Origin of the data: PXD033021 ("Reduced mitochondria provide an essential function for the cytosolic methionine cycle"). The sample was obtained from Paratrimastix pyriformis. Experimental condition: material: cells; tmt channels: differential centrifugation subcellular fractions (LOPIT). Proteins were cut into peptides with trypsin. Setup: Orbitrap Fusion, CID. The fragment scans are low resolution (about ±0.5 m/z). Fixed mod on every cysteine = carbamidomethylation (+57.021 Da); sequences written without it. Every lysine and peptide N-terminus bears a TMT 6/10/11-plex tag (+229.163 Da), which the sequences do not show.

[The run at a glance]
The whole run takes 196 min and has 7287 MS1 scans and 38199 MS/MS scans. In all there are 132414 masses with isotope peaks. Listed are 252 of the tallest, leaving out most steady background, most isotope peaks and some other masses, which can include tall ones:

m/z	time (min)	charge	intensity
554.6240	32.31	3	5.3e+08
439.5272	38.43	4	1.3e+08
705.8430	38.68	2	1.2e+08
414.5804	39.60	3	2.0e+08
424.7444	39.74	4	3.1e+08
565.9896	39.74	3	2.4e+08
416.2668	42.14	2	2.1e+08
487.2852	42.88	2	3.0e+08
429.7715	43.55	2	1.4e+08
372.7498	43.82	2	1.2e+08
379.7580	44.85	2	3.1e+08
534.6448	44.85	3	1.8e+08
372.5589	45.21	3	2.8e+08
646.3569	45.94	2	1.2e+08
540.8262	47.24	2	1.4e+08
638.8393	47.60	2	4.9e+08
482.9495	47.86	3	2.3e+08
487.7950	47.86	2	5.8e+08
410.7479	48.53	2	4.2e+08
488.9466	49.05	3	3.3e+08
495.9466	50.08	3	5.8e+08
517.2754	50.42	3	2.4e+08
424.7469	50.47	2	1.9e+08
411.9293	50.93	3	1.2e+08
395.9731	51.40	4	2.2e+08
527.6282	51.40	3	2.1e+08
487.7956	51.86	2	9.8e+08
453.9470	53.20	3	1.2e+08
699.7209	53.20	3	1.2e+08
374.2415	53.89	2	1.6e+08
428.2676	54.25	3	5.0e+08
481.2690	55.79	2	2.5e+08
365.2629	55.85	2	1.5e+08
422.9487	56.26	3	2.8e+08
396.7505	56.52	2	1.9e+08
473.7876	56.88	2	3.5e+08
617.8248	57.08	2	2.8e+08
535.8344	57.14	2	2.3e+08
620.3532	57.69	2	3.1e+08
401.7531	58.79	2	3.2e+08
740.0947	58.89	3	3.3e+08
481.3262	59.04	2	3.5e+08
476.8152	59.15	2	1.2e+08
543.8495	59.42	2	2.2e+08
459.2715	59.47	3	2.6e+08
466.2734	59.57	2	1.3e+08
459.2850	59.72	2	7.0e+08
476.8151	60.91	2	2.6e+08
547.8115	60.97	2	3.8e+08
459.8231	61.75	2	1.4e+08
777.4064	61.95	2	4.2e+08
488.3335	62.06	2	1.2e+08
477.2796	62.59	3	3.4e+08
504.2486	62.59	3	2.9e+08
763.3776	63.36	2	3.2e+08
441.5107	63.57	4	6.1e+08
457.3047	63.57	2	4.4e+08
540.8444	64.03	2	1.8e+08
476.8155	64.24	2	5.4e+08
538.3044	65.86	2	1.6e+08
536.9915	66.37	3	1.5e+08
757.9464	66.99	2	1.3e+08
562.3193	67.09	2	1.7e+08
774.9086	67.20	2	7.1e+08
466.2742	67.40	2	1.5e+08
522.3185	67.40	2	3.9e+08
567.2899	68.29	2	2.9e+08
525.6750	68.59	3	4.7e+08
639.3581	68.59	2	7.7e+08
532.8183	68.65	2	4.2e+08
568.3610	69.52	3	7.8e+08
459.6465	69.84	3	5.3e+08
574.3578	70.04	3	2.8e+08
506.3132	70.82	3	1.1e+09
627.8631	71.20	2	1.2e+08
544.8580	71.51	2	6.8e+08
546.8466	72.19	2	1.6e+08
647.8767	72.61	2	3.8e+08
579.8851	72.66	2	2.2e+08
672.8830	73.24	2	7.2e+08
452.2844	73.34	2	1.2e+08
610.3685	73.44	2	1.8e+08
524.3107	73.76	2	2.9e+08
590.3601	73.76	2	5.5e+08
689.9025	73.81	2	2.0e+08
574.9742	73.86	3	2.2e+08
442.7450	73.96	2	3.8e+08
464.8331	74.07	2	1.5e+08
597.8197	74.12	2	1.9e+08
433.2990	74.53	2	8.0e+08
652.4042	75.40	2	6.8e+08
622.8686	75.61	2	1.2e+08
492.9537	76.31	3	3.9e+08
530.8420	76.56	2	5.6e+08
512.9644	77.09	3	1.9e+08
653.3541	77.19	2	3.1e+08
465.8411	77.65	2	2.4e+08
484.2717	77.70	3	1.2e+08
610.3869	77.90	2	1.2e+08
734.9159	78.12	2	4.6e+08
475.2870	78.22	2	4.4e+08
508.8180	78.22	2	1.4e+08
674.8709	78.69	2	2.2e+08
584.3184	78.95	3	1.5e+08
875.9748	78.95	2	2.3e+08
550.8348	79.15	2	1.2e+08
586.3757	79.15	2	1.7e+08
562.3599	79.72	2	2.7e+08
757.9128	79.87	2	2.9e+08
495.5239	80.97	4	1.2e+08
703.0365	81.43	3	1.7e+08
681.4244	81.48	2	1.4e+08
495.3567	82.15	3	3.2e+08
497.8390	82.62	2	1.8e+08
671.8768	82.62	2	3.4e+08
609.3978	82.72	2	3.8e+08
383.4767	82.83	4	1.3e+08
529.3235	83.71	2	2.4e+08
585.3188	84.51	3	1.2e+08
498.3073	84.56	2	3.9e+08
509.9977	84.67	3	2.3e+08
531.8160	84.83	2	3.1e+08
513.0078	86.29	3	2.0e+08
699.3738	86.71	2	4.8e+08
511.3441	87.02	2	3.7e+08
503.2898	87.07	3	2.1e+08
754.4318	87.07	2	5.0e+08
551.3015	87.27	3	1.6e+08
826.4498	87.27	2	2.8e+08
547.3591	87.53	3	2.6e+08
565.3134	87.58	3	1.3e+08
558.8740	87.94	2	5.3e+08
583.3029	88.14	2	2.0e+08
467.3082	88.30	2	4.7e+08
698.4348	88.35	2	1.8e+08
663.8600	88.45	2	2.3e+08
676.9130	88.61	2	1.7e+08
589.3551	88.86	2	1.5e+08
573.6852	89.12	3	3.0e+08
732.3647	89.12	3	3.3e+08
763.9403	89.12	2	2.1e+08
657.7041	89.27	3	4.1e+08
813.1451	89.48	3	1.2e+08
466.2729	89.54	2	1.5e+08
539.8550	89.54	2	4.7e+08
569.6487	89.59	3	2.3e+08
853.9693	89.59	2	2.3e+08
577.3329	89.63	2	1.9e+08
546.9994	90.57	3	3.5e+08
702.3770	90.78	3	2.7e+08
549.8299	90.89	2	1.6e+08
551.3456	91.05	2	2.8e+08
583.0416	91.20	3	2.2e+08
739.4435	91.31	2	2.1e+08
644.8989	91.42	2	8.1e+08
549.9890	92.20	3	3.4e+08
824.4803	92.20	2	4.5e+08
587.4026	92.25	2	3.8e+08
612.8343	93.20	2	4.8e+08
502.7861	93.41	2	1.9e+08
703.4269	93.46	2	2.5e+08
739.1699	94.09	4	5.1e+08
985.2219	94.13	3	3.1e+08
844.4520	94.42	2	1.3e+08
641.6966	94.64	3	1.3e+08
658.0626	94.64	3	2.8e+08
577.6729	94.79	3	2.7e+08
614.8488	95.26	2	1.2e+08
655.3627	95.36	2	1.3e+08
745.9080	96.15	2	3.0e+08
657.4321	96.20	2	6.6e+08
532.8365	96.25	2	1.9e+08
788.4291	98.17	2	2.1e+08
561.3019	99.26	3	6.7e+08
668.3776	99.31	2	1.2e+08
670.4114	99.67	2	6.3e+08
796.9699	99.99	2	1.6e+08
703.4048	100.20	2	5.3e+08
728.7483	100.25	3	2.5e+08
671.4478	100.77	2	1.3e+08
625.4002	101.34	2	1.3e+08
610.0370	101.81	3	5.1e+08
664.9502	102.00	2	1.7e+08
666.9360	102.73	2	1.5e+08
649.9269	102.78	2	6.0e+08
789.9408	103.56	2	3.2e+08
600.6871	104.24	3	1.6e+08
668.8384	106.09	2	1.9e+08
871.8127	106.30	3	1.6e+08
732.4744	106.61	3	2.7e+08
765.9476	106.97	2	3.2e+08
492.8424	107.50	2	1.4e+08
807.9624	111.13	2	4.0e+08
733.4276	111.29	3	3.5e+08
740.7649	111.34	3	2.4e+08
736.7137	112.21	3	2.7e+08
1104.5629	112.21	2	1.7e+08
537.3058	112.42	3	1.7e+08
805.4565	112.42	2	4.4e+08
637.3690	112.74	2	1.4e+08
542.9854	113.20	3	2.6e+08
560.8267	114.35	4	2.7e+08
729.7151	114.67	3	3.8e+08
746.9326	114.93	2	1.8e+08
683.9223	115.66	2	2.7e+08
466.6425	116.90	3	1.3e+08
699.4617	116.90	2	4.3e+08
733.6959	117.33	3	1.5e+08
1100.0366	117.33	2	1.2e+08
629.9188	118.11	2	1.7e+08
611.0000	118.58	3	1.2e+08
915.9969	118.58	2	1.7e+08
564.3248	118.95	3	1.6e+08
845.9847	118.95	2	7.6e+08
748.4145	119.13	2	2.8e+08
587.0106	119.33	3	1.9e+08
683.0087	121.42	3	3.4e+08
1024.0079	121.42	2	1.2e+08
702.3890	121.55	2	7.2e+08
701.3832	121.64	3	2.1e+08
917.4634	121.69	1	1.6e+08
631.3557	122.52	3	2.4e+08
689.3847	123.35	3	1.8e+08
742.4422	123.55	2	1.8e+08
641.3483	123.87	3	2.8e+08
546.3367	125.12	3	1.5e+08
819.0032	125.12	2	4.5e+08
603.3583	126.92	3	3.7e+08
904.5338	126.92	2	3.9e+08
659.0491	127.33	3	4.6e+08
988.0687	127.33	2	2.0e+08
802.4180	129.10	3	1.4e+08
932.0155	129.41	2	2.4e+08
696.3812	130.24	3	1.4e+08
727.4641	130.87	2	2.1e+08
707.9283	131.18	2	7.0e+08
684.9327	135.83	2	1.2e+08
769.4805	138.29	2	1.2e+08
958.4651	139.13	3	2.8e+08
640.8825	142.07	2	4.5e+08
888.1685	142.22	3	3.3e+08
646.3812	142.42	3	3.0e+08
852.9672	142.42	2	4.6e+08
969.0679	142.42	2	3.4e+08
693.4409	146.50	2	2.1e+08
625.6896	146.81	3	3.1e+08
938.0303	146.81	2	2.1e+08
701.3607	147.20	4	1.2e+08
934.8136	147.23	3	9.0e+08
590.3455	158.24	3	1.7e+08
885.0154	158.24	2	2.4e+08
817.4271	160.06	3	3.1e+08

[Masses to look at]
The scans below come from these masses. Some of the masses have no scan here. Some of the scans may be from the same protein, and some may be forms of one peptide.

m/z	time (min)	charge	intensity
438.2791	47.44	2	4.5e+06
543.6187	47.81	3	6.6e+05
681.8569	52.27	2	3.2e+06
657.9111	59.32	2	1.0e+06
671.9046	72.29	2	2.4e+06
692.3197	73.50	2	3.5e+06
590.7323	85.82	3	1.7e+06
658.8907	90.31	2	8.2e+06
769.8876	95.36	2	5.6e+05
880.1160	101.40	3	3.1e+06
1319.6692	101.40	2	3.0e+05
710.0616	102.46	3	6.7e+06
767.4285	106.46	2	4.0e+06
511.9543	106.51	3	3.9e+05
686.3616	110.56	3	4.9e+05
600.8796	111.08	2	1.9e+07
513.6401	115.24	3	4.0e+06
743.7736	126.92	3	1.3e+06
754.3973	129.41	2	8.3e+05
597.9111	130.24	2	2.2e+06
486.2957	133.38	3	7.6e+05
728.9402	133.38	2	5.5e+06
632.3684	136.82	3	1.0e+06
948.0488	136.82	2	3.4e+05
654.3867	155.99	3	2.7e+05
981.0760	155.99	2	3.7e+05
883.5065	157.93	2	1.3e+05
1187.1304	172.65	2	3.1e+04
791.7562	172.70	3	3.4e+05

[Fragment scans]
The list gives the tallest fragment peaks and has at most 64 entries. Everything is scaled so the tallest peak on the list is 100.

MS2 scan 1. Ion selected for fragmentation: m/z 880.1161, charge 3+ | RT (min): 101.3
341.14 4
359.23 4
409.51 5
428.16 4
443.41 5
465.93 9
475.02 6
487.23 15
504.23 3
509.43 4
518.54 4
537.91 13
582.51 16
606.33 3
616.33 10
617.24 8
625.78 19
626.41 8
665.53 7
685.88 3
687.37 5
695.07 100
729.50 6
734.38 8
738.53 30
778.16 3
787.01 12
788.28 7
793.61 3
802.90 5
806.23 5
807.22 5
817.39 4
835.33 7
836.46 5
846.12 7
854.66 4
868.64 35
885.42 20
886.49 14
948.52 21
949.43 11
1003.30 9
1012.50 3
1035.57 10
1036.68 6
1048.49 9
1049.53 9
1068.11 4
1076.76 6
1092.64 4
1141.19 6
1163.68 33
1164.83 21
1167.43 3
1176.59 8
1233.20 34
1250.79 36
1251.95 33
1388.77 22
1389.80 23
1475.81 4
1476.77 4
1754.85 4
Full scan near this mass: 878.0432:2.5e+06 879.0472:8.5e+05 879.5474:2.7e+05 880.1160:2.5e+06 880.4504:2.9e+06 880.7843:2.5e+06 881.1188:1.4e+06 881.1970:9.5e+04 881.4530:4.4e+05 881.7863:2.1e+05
Candidate sequences:
  TQFQTLSGASPQDYPTAEGAAIR - near certain
Protein: 5' nucleotidase family protein (PAPYR_9633, A0ABQ8U7V1)
Marked peaks:
y3-18 341.14
y3 359.23
y9^2+ 443.41
y5 487.23
y11^2+ 582.51
b3 606.33
y6 616.33
b10^2+ 625.78
b11-18^2+ 665.53
y13-18^2+ 685.88
y7 687.37
y13^2+ 695.07
b4 734.38
y14^2+ or b12^2+ 738.53
b13-18^2+ 787.01
y8 788.28
b5-18 817.39
b5 835.33
b5 isotope 836.46
y17^2+ 846.12
b14-18^2+ 868.64
y9 885.42
y9 isotope 886.49
b6 948.52
b6 isotope 949.43
b17-18^2+ 1003.30
b7 1035.57
b7 isotope 1036.68
y10 1048.49
b18^2+ 1076.76
b8 1092.64
b9 or y11 1163.68
b10 1250.79
b10 isotope 1251.95
y13 1388.77
y13 isotope 1389.80

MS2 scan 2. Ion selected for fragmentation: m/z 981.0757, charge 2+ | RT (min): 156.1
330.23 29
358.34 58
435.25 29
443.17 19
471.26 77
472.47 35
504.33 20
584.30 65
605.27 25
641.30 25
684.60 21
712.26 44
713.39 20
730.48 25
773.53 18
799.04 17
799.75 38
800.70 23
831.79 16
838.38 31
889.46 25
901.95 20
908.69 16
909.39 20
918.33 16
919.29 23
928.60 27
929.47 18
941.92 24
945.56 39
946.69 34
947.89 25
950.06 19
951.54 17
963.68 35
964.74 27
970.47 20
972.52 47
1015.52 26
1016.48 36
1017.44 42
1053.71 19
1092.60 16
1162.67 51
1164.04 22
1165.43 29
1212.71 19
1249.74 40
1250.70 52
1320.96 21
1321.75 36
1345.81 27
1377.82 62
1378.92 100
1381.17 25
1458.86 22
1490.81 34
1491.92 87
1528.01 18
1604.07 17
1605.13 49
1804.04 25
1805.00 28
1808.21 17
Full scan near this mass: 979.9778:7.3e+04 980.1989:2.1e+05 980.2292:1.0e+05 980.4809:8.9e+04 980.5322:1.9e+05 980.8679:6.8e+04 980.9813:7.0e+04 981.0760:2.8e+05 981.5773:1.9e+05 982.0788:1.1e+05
Candidate sequences:
  QLLGASFPSLLGLPYR - near certain
Protein: Nuclear pore complex protein (PAPYR_5333, A0ABQ8UJ38)
Marked peaks:
a1 330.23
b1 358.34
y3 435.25
a2 443.17
b2 471.26
b3 584.30
y5 605.27
b4 641.30
a5 684.60
b5 712.26
b5 isotope 713.39
b6 799.75
b6 isotope 800.70
y8 or a7 918.33
b7-18 928.60
precursor-18^2+ 972.52
y9 1015.52
y10 1162.67
y11 1249.74
y12 1320.96
y13 1377.82
y14 1490.81
y15 1604.07

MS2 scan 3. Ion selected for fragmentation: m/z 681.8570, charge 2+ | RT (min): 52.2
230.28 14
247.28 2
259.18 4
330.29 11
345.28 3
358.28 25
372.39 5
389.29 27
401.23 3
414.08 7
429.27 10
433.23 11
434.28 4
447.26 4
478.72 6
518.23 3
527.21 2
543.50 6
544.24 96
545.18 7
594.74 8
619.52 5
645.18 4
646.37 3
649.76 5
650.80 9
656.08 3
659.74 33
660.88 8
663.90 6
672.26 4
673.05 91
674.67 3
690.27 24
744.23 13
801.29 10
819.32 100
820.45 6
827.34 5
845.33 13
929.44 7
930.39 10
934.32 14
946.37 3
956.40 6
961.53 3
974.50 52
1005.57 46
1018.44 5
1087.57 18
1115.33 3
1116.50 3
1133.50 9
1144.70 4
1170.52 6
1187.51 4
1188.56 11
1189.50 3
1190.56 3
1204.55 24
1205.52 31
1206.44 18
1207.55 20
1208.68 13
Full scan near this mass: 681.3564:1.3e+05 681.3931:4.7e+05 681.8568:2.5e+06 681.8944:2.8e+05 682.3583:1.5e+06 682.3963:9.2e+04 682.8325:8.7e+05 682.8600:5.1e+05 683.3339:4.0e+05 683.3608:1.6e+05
Candidate sequences:
  QADEATELTR - near certain
Protein: Nuclear pore complex protein (PAPYR_5333, A0ABQ8UJ38)
Marked peaks:
y2-17 259.18
a1 330.29
b1 358.28
y3 389.29
a2 401.23
b2 429.27
y4 518.23
b3-17 527.21
b3 544.24
b3 isotope 545.18
a4 645.18
y6-18 672.26
precursor-18^2+ 673.05
y6 690.27
b5 744.23
y7-18 801.29
y7 819.32
y7 isotope 820.45
b6-18 827.34
b6 845.33
y8 934.32
b7-18 956.40
b7 974.50
y9 1005.57
b8 1087.57
b9-18 1170.52
b9 1188.56
b9 isotope 1189.50

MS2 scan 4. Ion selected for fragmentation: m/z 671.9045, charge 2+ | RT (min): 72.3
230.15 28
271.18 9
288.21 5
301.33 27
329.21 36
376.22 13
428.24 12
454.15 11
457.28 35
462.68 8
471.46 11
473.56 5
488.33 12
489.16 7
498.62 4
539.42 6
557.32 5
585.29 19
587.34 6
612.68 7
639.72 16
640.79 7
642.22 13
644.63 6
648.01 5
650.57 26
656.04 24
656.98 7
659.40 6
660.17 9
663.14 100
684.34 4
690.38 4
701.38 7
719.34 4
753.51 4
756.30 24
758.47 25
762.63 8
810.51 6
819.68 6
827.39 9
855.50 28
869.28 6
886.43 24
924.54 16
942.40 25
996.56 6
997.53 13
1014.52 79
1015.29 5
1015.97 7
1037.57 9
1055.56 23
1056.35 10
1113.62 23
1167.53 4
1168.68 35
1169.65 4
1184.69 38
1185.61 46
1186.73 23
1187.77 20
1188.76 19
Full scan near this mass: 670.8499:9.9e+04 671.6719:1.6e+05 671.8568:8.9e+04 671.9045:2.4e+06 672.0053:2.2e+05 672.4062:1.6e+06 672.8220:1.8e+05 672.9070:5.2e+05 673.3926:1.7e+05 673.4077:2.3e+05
Candidate sequences:
  VQQGNVSILR - near certain
Protein: Nuclear pore complex protein (PAPYR_5333, A0ABQ8UJ38)
Marked peaks:
y2-17 271.18
y2 288.21
a1 301.33
b1 329.21
b2 457.28
y4 488.33
a3 557.32
b3 585.29
y5 587.34
b4 642.22
precursor-18^2+ 663.14
y6-17 684.34
y6 701.38
b5 756.30
y7 758.47
b6 855.50
y8 886.43
b7-18 924.54
b7 942.40
y9-18 996.56
y9-17 997.53
y9 1014.52
b8-18 1037.57
b8 1055.56
b9 1168.68
b9 isotope 1169.65

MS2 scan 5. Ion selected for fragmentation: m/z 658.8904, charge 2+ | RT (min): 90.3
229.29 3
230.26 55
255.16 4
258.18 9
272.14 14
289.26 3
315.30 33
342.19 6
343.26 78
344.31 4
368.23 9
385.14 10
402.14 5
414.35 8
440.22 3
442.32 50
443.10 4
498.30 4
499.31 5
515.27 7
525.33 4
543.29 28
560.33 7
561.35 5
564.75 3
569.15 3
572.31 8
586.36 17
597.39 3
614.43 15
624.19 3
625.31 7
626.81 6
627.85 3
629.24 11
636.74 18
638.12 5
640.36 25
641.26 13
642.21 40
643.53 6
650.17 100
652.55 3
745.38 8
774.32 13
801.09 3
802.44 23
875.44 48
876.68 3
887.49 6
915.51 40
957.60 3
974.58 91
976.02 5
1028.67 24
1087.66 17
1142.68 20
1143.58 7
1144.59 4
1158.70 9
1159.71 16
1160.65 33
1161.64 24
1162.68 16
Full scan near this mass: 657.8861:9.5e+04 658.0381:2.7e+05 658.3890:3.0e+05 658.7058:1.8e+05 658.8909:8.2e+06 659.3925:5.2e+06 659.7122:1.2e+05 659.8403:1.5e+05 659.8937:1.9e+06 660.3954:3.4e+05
Candidate sequences:
  IVTDSGLLNR - near certain
Protein: EIF5-mimic protein (PAPYR_8504, A0ABQ8UFZ7)
Marked peaks:
y2-17 272.14
y2 289.26
a1 315.30
b1 343.26
y3-17 385.14
y3 402.14
a2 414.35
b2 442.32
y4-17 498.30
b3-18 525.33
b3 543.29
y5 572.31
b4-18 640.36
b4-18 isotope 641.26
precursor-18^2+ 650.17
b5 745.38
y7 774.32
b6 802.44
y8 875.44
a7 887.49
b7 915.51
y9 974.58
b8 1028.67
b9 1142.68
b9 isotope 1143.58

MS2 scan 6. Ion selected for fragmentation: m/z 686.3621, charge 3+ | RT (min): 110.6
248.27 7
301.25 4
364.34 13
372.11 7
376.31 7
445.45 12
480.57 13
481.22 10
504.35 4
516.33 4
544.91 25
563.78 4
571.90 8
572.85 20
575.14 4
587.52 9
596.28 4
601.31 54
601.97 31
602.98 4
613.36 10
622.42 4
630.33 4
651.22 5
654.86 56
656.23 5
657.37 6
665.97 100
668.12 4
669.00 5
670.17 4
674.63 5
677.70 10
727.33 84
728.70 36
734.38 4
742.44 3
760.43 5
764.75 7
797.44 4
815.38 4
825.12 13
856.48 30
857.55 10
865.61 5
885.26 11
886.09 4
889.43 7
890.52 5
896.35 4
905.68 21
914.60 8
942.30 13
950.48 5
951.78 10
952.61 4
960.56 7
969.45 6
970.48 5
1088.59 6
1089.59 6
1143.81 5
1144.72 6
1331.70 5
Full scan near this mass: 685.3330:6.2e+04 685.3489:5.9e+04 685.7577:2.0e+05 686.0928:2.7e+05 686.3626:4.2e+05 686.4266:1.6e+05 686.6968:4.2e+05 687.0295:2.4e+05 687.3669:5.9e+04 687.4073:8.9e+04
Candidate sequences:
  AAGPSFEAQLEPGGPMLR - near certain
Protein: non-specific serine/threonine protein kinase (PAPYR_9255, A0ABQ8U8W4)
Marked peaks:
b1 301.25
y7^2+ 364.34
b2 372.11
b7^2+ 445.45
b8^2+ 481.22
y4 516.33
b9^2+ 544.91
b10^2+ 601.31
b5 613.36
y6 630.33
b11^2+ 665.97
y7 727.33
b6-18 742.44
b6 760.43
y8 856.48
y8 isotope 857.55
b16^2+ 885.26
b7 889.43
b7 isotope 890.52
b17^2+ 942.30
b8 960.56
y9 969.45
b9 1088.59

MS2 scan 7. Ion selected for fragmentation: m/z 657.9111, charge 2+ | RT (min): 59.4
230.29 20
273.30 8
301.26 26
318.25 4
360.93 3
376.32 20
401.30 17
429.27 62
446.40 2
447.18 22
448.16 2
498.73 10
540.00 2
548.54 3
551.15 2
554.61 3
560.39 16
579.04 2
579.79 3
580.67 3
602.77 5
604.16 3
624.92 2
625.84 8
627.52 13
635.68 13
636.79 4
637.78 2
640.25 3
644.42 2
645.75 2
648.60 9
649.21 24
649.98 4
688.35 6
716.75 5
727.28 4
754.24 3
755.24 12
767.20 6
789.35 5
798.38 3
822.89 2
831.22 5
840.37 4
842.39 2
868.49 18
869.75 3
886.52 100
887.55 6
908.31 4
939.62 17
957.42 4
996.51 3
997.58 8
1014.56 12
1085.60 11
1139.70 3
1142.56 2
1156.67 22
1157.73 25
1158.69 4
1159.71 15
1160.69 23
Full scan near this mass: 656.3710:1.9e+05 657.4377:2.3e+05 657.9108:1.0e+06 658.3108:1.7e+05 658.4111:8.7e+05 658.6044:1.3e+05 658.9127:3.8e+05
Candidate sequences:
  AQPTQLAK - near certain
Protein: Transport protein particle (TRAPP) component (PAPYR_4871, A0ABQ8UJB8)
Marked peaks:
a1 273.30
b1 301.26
y1 376.32
a2 401.30
b2 429.27
y2 447.18
y2 isotope 448.16
y3 560.39
b4 627.52
precursor-18^2+ 649.21
y4 688.35
b5 755.24
y5 789.35
b6 868.49
y6 886.52
y6 isotope 887.55
b7 939.62
y7-18 996.51
y7-17 997.58
y7 1014.56

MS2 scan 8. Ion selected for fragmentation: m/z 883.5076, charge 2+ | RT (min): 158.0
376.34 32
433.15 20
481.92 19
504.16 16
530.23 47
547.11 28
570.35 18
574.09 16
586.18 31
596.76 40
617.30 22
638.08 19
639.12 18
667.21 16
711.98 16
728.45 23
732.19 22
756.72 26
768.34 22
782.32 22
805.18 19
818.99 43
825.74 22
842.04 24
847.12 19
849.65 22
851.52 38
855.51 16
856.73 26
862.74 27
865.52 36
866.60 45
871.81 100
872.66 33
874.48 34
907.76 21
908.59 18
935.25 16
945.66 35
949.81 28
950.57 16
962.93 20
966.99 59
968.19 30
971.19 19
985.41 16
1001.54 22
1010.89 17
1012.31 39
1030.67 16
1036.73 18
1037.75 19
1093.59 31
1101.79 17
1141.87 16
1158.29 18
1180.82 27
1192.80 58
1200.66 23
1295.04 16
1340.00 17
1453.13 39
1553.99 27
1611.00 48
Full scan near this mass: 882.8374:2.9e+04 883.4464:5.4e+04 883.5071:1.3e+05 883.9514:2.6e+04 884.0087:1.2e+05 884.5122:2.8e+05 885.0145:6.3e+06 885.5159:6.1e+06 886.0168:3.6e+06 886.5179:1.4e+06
Candidate sequences:
  DQLPVTPLVFLTGH - near certain
Protein: 5' nucleotidase family protein (PAPYR_9633, A0ABQ8U7V1)
Marked peaks:
b3 586.18
b5 782.32
a6 855.51
b6-18 865.52
b6-17 866.60
precursor-18^2+ 874.48
b8 1093.59
y11 1180.82
b9 1192.80
b10 1340.00
b11 1453.13
b12 1553.99
b13 1611.00

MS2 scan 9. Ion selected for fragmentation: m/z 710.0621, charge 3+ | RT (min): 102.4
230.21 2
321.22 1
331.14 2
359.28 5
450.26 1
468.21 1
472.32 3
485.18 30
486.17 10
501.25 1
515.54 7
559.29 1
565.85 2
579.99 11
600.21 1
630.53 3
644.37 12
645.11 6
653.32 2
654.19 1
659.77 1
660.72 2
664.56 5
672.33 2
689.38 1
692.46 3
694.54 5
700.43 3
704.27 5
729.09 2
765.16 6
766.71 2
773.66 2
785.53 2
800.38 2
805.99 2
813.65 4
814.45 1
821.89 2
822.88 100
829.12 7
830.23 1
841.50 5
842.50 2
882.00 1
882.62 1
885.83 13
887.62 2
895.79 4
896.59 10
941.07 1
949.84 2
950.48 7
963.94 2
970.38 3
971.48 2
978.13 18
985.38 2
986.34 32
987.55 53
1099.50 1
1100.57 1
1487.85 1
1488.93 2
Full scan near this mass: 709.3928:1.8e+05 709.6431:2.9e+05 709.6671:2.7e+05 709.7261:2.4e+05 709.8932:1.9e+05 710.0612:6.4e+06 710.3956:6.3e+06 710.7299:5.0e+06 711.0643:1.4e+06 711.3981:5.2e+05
Candidate sequences:
  EISLKEEQLDFYR - near certain
Protein: EIF5-mimic protein (PAPYR_8504, A0ABQ8UFZ7)
Marked peaks:
b1 359.28
b2 472.32
y3 485.18
y3 isotope 486.17
b5^2+ 515.54
b6^2+ 579.99
b7^2+ or a4 644.37
precursor-18^3+ 704.27
y9^2+ 729.09
b9^2+ 765.16
b10-18^2+ 813.65
b10^2+ 822.88
y11^2+ 829.12
y6 841.50
y6 isotope 842.50
y12^2+ 885.83
y7 970.38
y7 isotope 971.48

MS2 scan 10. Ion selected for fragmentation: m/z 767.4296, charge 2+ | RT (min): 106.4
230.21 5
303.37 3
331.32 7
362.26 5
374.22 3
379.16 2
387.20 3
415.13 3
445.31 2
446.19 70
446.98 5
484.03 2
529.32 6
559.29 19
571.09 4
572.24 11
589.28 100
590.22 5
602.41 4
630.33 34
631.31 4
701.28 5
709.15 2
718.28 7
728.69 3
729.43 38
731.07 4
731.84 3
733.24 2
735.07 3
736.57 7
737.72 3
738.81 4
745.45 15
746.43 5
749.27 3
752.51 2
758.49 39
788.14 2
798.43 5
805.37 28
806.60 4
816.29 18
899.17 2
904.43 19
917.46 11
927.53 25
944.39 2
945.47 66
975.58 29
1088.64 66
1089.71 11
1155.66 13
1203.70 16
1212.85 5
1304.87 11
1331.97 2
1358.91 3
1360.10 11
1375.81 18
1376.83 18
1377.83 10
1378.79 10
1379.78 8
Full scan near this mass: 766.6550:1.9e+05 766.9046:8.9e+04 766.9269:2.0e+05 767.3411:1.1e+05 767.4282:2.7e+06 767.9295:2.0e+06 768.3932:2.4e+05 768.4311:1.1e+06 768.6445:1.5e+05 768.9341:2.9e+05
Candidate sequences:
  TDLAVSEPLGFR - near certain
Protein: Nuclear pore complex protein (PAPYR_5333, A0ABQ8UJ38)
Marked peaks:
b1 331.32
y3 379.16
b2 446.19
b3 559.29
y5-17 572.24
y5 589.28
y5 isotope 590.22
b4 630.33
b4 isotope 631.31
y6 718.28
b5 729.43
precursor-18^2+ 758.49
b6-18 798.43
y7 805.37
b6 816.29
y8 904.43
a7 917.46
b7-18 927.53
b7 945.47
y9 975.58
y10 1088.64
y10 isotope 1089.71
b9 1155.66
y11 1203.70

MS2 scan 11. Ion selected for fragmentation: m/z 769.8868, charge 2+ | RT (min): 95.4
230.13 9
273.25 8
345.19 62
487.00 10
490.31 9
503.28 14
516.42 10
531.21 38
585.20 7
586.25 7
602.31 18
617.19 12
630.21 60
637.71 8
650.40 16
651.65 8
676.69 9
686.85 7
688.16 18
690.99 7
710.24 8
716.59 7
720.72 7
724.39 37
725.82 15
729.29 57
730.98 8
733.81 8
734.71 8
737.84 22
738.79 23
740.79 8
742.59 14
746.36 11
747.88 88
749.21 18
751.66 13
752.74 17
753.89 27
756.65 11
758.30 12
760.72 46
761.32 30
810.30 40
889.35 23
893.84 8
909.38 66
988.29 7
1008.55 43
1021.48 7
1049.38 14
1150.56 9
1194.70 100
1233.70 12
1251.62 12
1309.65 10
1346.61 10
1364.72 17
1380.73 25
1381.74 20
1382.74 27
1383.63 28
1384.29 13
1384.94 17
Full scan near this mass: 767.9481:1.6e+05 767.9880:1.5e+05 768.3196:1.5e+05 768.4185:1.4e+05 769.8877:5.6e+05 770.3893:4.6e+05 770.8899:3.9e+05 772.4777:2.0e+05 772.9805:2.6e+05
Candidate sequences:
  DWVVCCTTLR - near certain
Protein: non-specific serine/threonine protein kinase (PAPYR_9255, A0ABQ8U8W4)
Marked peaks:
b1 345.19
y4 490.31
a2 503.28
b2 531.21
a3 602.31
b3 630.21
y5 650.40
b4 729.29
precursor-18^2+ 760.72
y6 810.30
b5 889.35
y7 909.38
y8 1008.55
a6 1021.48
b6 1049.38
b7 1150.56
y9 1194.70
b8 1251.62
b9-18 1346.61
b9 1364.72

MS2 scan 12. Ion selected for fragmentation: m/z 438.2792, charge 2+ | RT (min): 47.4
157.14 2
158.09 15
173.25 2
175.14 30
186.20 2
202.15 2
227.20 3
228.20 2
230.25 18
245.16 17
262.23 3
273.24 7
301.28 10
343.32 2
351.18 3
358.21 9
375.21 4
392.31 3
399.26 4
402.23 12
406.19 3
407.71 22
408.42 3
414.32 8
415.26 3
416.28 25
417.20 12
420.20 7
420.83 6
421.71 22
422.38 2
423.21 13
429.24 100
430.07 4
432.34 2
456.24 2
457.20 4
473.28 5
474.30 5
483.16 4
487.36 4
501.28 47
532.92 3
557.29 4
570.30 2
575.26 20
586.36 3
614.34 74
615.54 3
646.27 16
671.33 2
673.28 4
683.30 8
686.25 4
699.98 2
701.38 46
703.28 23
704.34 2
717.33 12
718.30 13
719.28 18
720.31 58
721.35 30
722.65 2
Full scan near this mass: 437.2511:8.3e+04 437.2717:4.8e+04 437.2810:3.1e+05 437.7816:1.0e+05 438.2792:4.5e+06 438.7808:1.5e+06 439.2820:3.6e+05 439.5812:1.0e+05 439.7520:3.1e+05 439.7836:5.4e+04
Candidate sequences: unknown

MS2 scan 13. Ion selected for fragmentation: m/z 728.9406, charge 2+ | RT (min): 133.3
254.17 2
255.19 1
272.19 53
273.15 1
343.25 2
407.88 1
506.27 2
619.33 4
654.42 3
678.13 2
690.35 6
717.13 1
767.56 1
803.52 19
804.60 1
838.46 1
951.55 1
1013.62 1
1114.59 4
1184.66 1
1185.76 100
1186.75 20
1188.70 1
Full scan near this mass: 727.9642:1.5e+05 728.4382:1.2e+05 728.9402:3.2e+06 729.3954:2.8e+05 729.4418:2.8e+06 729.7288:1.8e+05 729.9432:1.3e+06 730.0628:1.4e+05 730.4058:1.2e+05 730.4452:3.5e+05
Candidate sequences:
  IYLALPLGDPR - near certain
Protein: Eukaryotic initiation factor 4E (PAPYR_1978, A0ABQ8UQH3)
Marked peaks:
y2-18 254.17
y2 272.19
b1 343.25
b2 506.27
b3 619.33
y6 654.42
b4 690.35
b5 803.52
b5 isotope 804.60
b7 1013.62
y10 1114.59
b9 1185.76
b9 isotope 1186.75

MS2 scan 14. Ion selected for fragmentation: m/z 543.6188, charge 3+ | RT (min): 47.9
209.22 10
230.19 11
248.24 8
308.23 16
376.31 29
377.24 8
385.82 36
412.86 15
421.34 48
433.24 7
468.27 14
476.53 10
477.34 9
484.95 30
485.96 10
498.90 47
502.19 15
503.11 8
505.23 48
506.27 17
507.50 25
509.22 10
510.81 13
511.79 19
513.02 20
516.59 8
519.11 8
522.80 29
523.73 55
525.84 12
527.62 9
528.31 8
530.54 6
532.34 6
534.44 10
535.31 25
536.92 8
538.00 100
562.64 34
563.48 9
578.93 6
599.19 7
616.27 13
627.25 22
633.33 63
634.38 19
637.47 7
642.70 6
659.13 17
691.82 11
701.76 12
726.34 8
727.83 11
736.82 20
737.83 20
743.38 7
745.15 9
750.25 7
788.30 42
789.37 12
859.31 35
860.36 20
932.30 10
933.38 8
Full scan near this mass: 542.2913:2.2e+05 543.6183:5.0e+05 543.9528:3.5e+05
Candidate sequences:
  WNEEAHQEK - very likely
Protein: VLRF1 domain-containing protein (PAPYR_9063, A0ABQ8UBW7)
Marked peaks:
y1 376.31
y1 isotope 377.24
y4^2+ 385.82
y5^2+ 421.34
b6^2+ 498.90
a2 502.19
y2 505.23
y2 isotope 506.27
b7^2+ 562.64
y3-17 616.27
b8^2+ 627.25
y3 633.33
y3 isotope 634.38
b4 788.30
b4 isotope 789.37
b5 859.31
b5 isotope 860.36

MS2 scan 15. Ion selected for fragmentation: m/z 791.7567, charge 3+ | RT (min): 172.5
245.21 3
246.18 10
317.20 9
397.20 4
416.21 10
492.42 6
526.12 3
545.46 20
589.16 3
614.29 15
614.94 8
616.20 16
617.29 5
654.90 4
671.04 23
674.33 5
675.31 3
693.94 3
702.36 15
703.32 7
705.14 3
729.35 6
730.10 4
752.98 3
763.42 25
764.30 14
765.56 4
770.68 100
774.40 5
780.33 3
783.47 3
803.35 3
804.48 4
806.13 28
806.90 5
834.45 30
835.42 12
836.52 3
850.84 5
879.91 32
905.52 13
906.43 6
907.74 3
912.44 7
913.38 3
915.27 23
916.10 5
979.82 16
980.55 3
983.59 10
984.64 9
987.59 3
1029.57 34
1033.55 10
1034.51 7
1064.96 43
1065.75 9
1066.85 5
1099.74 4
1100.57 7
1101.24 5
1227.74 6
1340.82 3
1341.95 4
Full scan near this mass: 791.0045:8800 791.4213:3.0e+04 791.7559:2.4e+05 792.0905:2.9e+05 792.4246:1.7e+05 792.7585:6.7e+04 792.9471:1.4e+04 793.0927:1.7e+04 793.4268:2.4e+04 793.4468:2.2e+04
Candidate sequences:
  TEELPLADELQAAFAEVAAR - near certain
Protein: non-specific serine/threonine protein kinase (PAPYR_9255, A0ABQ8U8W4)
Marked peaks:
y2 246.18
y3 317.20
y4 416.21
y5 545.46
b9^2+ 614.29
y6 616.20
y6 isotope 617.29
b10^2+ 671.04
b4 702.36
b4 isotope 703.32
y7 763.42
y7 isotope 764.30
b12^2+ 770.68
b13^2+ 806.13
y8 834.45
y8 isotope 835.42
b14^2+ 879.91
y9 905.52
y9 isotope 906.43
b6 912.44
b6 isotope 913.38
b15^2+ 915.27
b16^2+ 979.82
b7 983.59
y10 1033.55
y10 isotope 1034.51
b18^2+ 1064.96
b9 1227.74
b10 1340.82

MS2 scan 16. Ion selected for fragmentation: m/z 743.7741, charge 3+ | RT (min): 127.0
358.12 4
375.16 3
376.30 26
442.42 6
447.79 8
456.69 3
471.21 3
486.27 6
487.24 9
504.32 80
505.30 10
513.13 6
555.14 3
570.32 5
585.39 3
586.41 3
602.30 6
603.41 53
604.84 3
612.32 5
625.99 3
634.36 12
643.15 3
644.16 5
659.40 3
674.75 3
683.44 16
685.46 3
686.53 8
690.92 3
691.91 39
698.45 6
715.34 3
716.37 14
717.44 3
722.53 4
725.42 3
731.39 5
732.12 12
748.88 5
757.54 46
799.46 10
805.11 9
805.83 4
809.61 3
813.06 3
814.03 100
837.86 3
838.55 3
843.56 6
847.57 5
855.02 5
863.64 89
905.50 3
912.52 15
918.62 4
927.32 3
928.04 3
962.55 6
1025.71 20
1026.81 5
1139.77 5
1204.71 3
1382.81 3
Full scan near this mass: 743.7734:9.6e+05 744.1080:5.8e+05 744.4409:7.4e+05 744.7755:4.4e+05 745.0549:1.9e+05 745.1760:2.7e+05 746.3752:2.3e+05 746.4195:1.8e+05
Candidate sequences:
  LVQQTLLNQDMLVQK - near certain
Protein: Uncharacterized protein (PAPYR_5420, A0ABQ8UKE0)
Marked peaks:
y1 376.30
b2 442.42
y2-18 486.27
y2-17 487.24
y2 504.32
y2 isotope 505.30
y3-18 585.39
y3 603.41
b9^2+ 634.36
y9^2+ 659.40
b10^2+ 691.91
y10^2+ or y4 716.37
b11^2+ 757.54
b5 799.46
b12-18^2+ 805.11
b12^2+ 814.03
y5 847.57
b13^2+ 863.64
b6 912.52
y6 962.55
b7 1025.71
b7 isotope 1026.81
b8 1139.77
y8 1204.71
b10 1382.81

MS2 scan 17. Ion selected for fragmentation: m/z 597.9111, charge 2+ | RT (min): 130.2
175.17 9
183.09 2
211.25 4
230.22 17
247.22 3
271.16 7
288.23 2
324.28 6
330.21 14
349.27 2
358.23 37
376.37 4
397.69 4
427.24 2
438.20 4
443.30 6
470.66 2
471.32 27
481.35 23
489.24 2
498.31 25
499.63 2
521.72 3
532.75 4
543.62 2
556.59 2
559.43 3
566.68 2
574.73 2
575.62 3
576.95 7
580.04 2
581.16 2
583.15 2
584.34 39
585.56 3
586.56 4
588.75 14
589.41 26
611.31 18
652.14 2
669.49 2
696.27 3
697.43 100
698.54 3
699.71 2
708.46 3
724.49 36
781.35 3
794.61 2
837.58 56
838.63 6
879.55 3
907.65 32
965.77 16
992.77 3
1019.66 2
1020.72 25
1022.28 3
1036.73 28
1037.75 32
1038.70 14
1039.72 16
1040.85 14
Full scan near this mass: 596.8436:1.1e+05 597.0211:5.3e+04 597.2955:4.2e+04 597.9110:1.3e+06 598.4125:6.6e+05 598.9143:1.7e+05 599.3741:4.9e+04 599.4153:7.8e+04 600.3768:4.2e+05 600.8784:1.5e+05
Candidate sequences:
  QLLLPLLR - near certain
Protein: Nuclear pore complex protein (PAPYR_5333, A0ABQ8UJ38)
Marked peaks:
y1 175.17
y2-17 271.16
y2 288.23
a1 330.21
b1 358.23
a2 443.30
b2 471.32
y4-17 481.35
y4 498.31
b3 584.34
precursor-18^2+ 588.75
y5 611.31
a4 669.49
b4 697.43
b4 isotope 698.54
y6 724.49
b5 794.61
y7 837.58
y7 isotope 838.63
b6 907.65
a7 992.77
b7 1020.72

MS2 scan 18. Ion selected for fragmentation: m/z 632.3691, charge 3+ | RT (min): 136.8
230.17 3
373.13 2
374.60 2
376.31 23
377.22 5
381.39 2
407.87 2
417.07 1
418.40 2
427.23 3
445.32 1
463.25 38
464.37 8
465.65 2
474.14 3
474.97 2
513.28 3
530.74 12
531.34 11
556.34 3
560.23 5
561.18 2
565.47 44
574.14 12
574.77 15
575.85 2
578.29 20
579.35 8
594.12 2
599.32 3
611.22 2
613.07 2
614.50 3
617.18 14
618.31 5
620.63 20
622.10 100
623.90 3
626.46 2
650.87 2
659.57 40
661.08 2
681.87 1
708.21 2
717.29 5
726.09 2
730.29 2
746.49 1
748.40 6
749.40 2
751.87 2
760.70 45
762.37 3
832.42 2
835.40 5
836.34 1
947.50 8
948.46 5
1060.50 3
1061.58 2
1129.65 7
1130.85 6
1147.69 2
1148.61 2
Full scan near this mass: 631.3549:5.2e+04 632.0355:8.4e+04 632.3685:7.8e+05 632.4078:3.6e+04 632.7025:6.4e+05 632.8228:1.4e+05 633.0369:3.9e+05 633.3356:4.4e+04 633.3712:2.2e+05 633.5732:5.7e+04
Candidate sequences:
  VALFTADLSLGDSK - near certain
Protein: Nuclear pore complex protein (PAPYR_5333, A0ABQ8UJ38)
Marked peaks:
y1 376.31
y1 isotope 377.22
y6^2+ 418.40
y2 463.25
y2 isotope 464.37
b7^2+ 474.14
b3 513.28
b8^2+ 530.74
y3-18 560.23
y3-18 isotope 561.18
b9-18^2+ 565.47
b9^2+ 574.77
y3 578.29
y3 isotope 579.35
y4-18 617.18
b10-18^2+ 622.10
b11^2+ 659.57
b13^2+ 760.70
b6 832.42
y6 835.40
y6 isotope 836.34
b7 947.50
b8 1060.50
b8 isotope 1061.58
b9-18 1129.65

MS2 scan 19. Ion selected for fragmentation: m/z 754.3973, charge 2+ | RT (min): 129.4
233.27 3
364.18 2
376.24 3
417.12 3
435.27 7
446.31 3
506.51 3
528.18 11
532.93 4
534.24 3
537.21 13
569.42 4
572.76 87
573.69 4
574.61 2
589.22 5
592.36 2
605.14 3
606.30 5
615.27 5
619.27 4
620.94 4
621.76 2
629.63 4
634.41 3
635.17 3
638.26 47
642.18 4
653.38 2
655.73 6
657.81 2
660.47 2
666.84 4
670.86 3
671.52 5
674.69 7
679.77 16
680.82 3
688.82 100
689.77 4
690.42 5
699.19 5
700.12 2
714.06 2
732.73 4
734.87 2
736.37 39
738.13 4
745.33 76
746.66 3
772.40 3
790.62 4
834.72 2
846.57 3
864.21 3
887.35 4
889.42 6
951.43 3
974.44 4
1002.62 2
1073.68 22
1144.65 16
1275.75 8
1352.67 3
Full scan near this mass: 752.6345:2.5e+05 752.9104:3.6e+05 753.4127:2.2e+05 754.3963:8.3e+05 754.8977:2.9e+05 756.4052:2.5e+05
Candidate sequences:
  EAQLTDSVAMTL - near certain
Protein: EIF5-mimic protein (PAPYR_8504, A0ABQ8UFZ7)
Marked peaks:
y2 233.27
y3 364.18
y4 435.27
y5 534.24
b4-18 653.38
b4 671.52
y7 736.37
precursor-18^2+ 745.33
b5 772.40
b7 974.44
b8 1073.68
b9 1144.65
b10 1275.75

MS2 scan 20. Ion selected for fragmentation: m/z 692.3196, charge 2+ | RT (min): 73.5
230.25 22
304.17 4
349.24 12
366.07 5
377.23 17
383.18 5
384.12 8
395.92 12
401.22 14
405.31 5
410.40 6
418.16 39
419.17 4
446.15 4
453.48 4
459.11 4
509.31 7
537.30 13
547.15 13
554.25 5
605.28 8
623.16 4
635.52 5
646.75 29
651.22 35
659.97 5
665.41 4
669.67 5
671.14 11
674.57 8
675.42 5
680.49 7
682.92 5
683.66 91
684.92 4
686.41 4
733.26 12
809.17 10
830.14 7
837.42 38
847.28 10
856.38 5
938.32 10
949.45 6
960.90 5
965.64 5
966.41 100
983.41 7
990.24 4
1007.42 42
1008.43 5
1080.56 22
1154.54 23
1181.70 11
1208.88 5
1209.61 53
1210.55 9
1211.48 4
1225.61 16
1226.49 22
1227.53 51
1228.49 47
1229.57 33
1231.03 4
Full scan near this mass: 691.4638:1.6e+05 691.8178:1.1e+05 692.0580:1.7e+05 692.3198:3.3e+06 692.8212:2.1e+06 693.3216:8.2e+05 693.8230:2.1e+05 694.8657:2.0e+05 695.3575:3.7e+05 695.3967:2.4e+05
Candidate sequences:
  FCNWENER - near certain
Protein: Ubiquitin-like domain-containing protein (PAPYR_8855, A0ABQ8UFA6)
Marked peaks:
y2 304.17
a1 349.24
b1 377.23
y3-17 401.22
y3 418.16
y3 isotope 419.17
a2 509.31
b2 537.30
y4 547.15
b3 651.22
precursor-18^2+ 683.66
y5 733.26
b4 837.42
y6 847.28
b5-17 949.45
b5 966.41
y7 1007.42
y7 isotope 1008.43
b6 1080.56
b7 1209.61
b7 isotope 1210.55

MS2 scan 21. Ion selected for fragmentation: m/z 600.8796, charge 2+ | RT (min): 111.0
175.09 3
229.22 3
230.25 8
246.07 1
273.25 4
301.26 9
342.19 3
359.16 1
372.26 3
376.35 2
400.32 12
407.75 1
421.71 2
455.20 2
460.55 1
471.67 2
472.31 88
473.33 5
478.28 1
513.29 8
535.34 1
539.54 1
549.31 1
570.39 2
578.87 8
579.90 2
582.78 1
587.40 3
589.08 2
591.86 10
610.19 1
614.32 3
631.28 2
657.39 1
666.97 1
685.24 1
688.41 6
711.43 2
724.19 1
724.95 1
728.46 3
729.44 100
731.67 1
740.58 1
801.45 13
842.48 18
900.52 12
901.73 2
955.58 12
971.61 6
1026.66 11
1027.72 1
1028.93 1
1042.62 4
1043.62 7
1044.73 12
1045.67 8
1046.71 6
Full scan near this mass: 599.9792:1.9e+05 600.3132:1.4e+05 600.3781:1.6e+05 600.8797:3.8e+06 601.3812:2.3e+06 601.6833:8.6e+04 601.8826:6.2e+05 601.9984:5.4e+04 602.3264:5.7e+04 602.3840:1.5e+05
Candidate sequences:
  AVLTDILAR - near certain
Protein: EIF5-mimic protein (PAPYR_8504, A0ABQ8UFZ7)
Marked peaks:
y1 175.09
y2-17 229.22
a1 273.25
b1 301.26
y3-17 342.19
a2 372.26
b2 400.32
y4 472.31
y4 isotope 473.33
b3 513.29
y5-17 570.39
y5 587.40
precursor-18^2+ 591.86
b4 614.32
y6 688.41
b5-18 711.43
b5 729.44
y7 801.45
b6 842.48
y8 900.52
b7 955.58
b8 1026.66
b8 isotope 1027.72

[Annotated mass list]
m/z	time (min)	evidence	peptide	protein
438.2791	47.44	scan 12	unassigned	-
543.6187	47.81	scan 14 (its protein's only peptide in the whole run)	WNEEAHQEK	VLRF1 domain-containing protein (A0ABQ8UBW7) (rests on one peptide)
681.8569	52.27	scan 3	QADEATELTR	Nuclear pore complex protein (A0ABQ8UJ38)
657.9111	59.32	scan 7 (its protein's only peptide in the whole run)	AQPTQLAK	Transport protein particle (TRAPP) component (A0ABQ8UJB8) (rests on one peptide)
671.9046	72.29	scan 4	VQQGNVSILR	Nuclear pore complex protein (A0ABQ8UJ38)
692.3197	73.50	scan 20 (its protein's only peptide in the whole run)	FCNWENER	Ubiquitin-like domain-containing protein (A0ABQ8UFA6) (rests on one peptide)
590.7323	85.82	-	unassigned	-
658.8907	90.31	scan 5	IVTDSGLLNR	EIF5-mimic protein (A0ABQ8UFZ7)
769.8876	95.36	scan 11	DWVVCCTTLR	non-specific serine/threonine protein kinase (A0ABQ8U8W4)
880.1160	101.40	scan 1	TQFQTLSGASPQDYPTAEGAAIR	5' nucleotidase family protein (A0ABQ8U7V1)
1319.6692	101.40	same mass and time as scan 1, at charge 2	TQFQTLSGASPQDYPTAEGAAIR	5' nucleotidase family protein (A0ABQ8U7V1)
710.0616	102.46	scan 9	EISLKEEQLDFYR	EIF5-mimic protein (A0ABQ8UFZ7)
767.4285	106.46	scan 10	TDLAVSEPLGFR	Nuclear pore complex protein (A0ABQ8UJ38)
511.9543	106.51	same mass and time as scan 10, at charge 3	TDLAVSEPLGFR	Nuclear pore complex protein (A0ABQ8UJ38)
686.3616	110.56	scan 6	AAGPSFEAQLEPGGPMLR	non-specific serine/threonine protein kinase (A0ABQ8U8W4)
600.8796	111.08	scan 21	AVLTDILAR	EIF5-mimic protein (A0ABQ8UFZ7)
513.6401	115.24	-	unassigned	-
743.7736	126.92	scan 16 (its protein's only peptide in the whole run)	LVQQTLLNQDMLVQK	Uncharacterized protein (A0ABQ8UKE0) (rests on one peptide)
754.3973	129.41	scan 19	EAQLTDSVAMTL	EIF5-mimic protein (A0ABQ8UFZ7)
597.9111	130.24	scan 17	QLLLPLLR	Nuclear pore complex protein (A0ABQ8UJ38)
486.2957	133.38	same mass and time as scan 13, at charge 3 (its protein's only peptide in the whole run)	IYLALPLGDPR	Eukaryotic initiation factor 4E (A0ABQ8UQH3) (rests on one peptide)
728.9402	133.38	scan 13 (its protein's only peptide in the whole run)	IYLALPLGDPR	Eukaryotic initiation factor 4E (A0ABQ8UQH3) (rests on one peptide)
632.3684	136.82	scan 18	VALFTADLSLGDSK	Nuclear pore complex protein (A0ABQ8UJ38)
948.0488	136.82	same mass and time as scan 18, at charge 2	VALFTADLSLGDSK	Nuclear pore complex protein (A0ABQ8UJ38)
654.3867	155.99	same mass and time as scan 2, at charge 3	QLLGASFPSLLGLPYR	Nuclear pore complex protein (A0ABQ8UJ38)
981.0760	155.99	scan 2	QLLGASFPSLLGLPYR	Nuclear pore complex protein (A0ABQ8UJ38)
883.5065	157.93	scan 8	DQLPVTPLVFLTGH	5' nucleotidase family protein (A0ABQ8U7V1)
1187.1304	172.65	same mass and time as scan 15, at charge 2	TEELPLADELQAAFAEVAAR	non-specific serine/threonine protein kinase (A0ABQ8U8W4)
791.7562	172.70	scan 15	TEELPLADELQAAFAEVAAR	non-specific serine/threonine protein kinase (A0ABQ8U8W4)

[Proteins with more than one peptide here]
- Scans 1 and 8: 2 peptides of 5' nucleotidase family protein (PAPYR_9633, A0ABQ8U7V1). These scans cover residues 236-249 and 308-330 of its 656 residues.
- Scans 2, 3, 4, 10, 17 and 18: 6 peptides of Nuclear pore complex protein (PAPYR_5333, A0ABQ8UJ38). These scans cover residues 339-354, 593-604, 1179-1188, 1305-1312, 1467-1476 and 1501-1514 of its 1685 residues.
- Scans 5, 9, 19 and 21: 4 peptides of EIF5-mimic protein (PAPYR_8504, A0ABQ8UFZ7). These scans cover residues 34-42, 53-65, 213-222 and 292-303 of its 485 residues.
- Scans 6, 11 and 15: 3 peptides of non-specific serine/threonine protein kinase (PAPYR_9255, A0ABQ8U8W4). These scans cover residues 251-268, 429-448 and 867-876 of its 953 residues.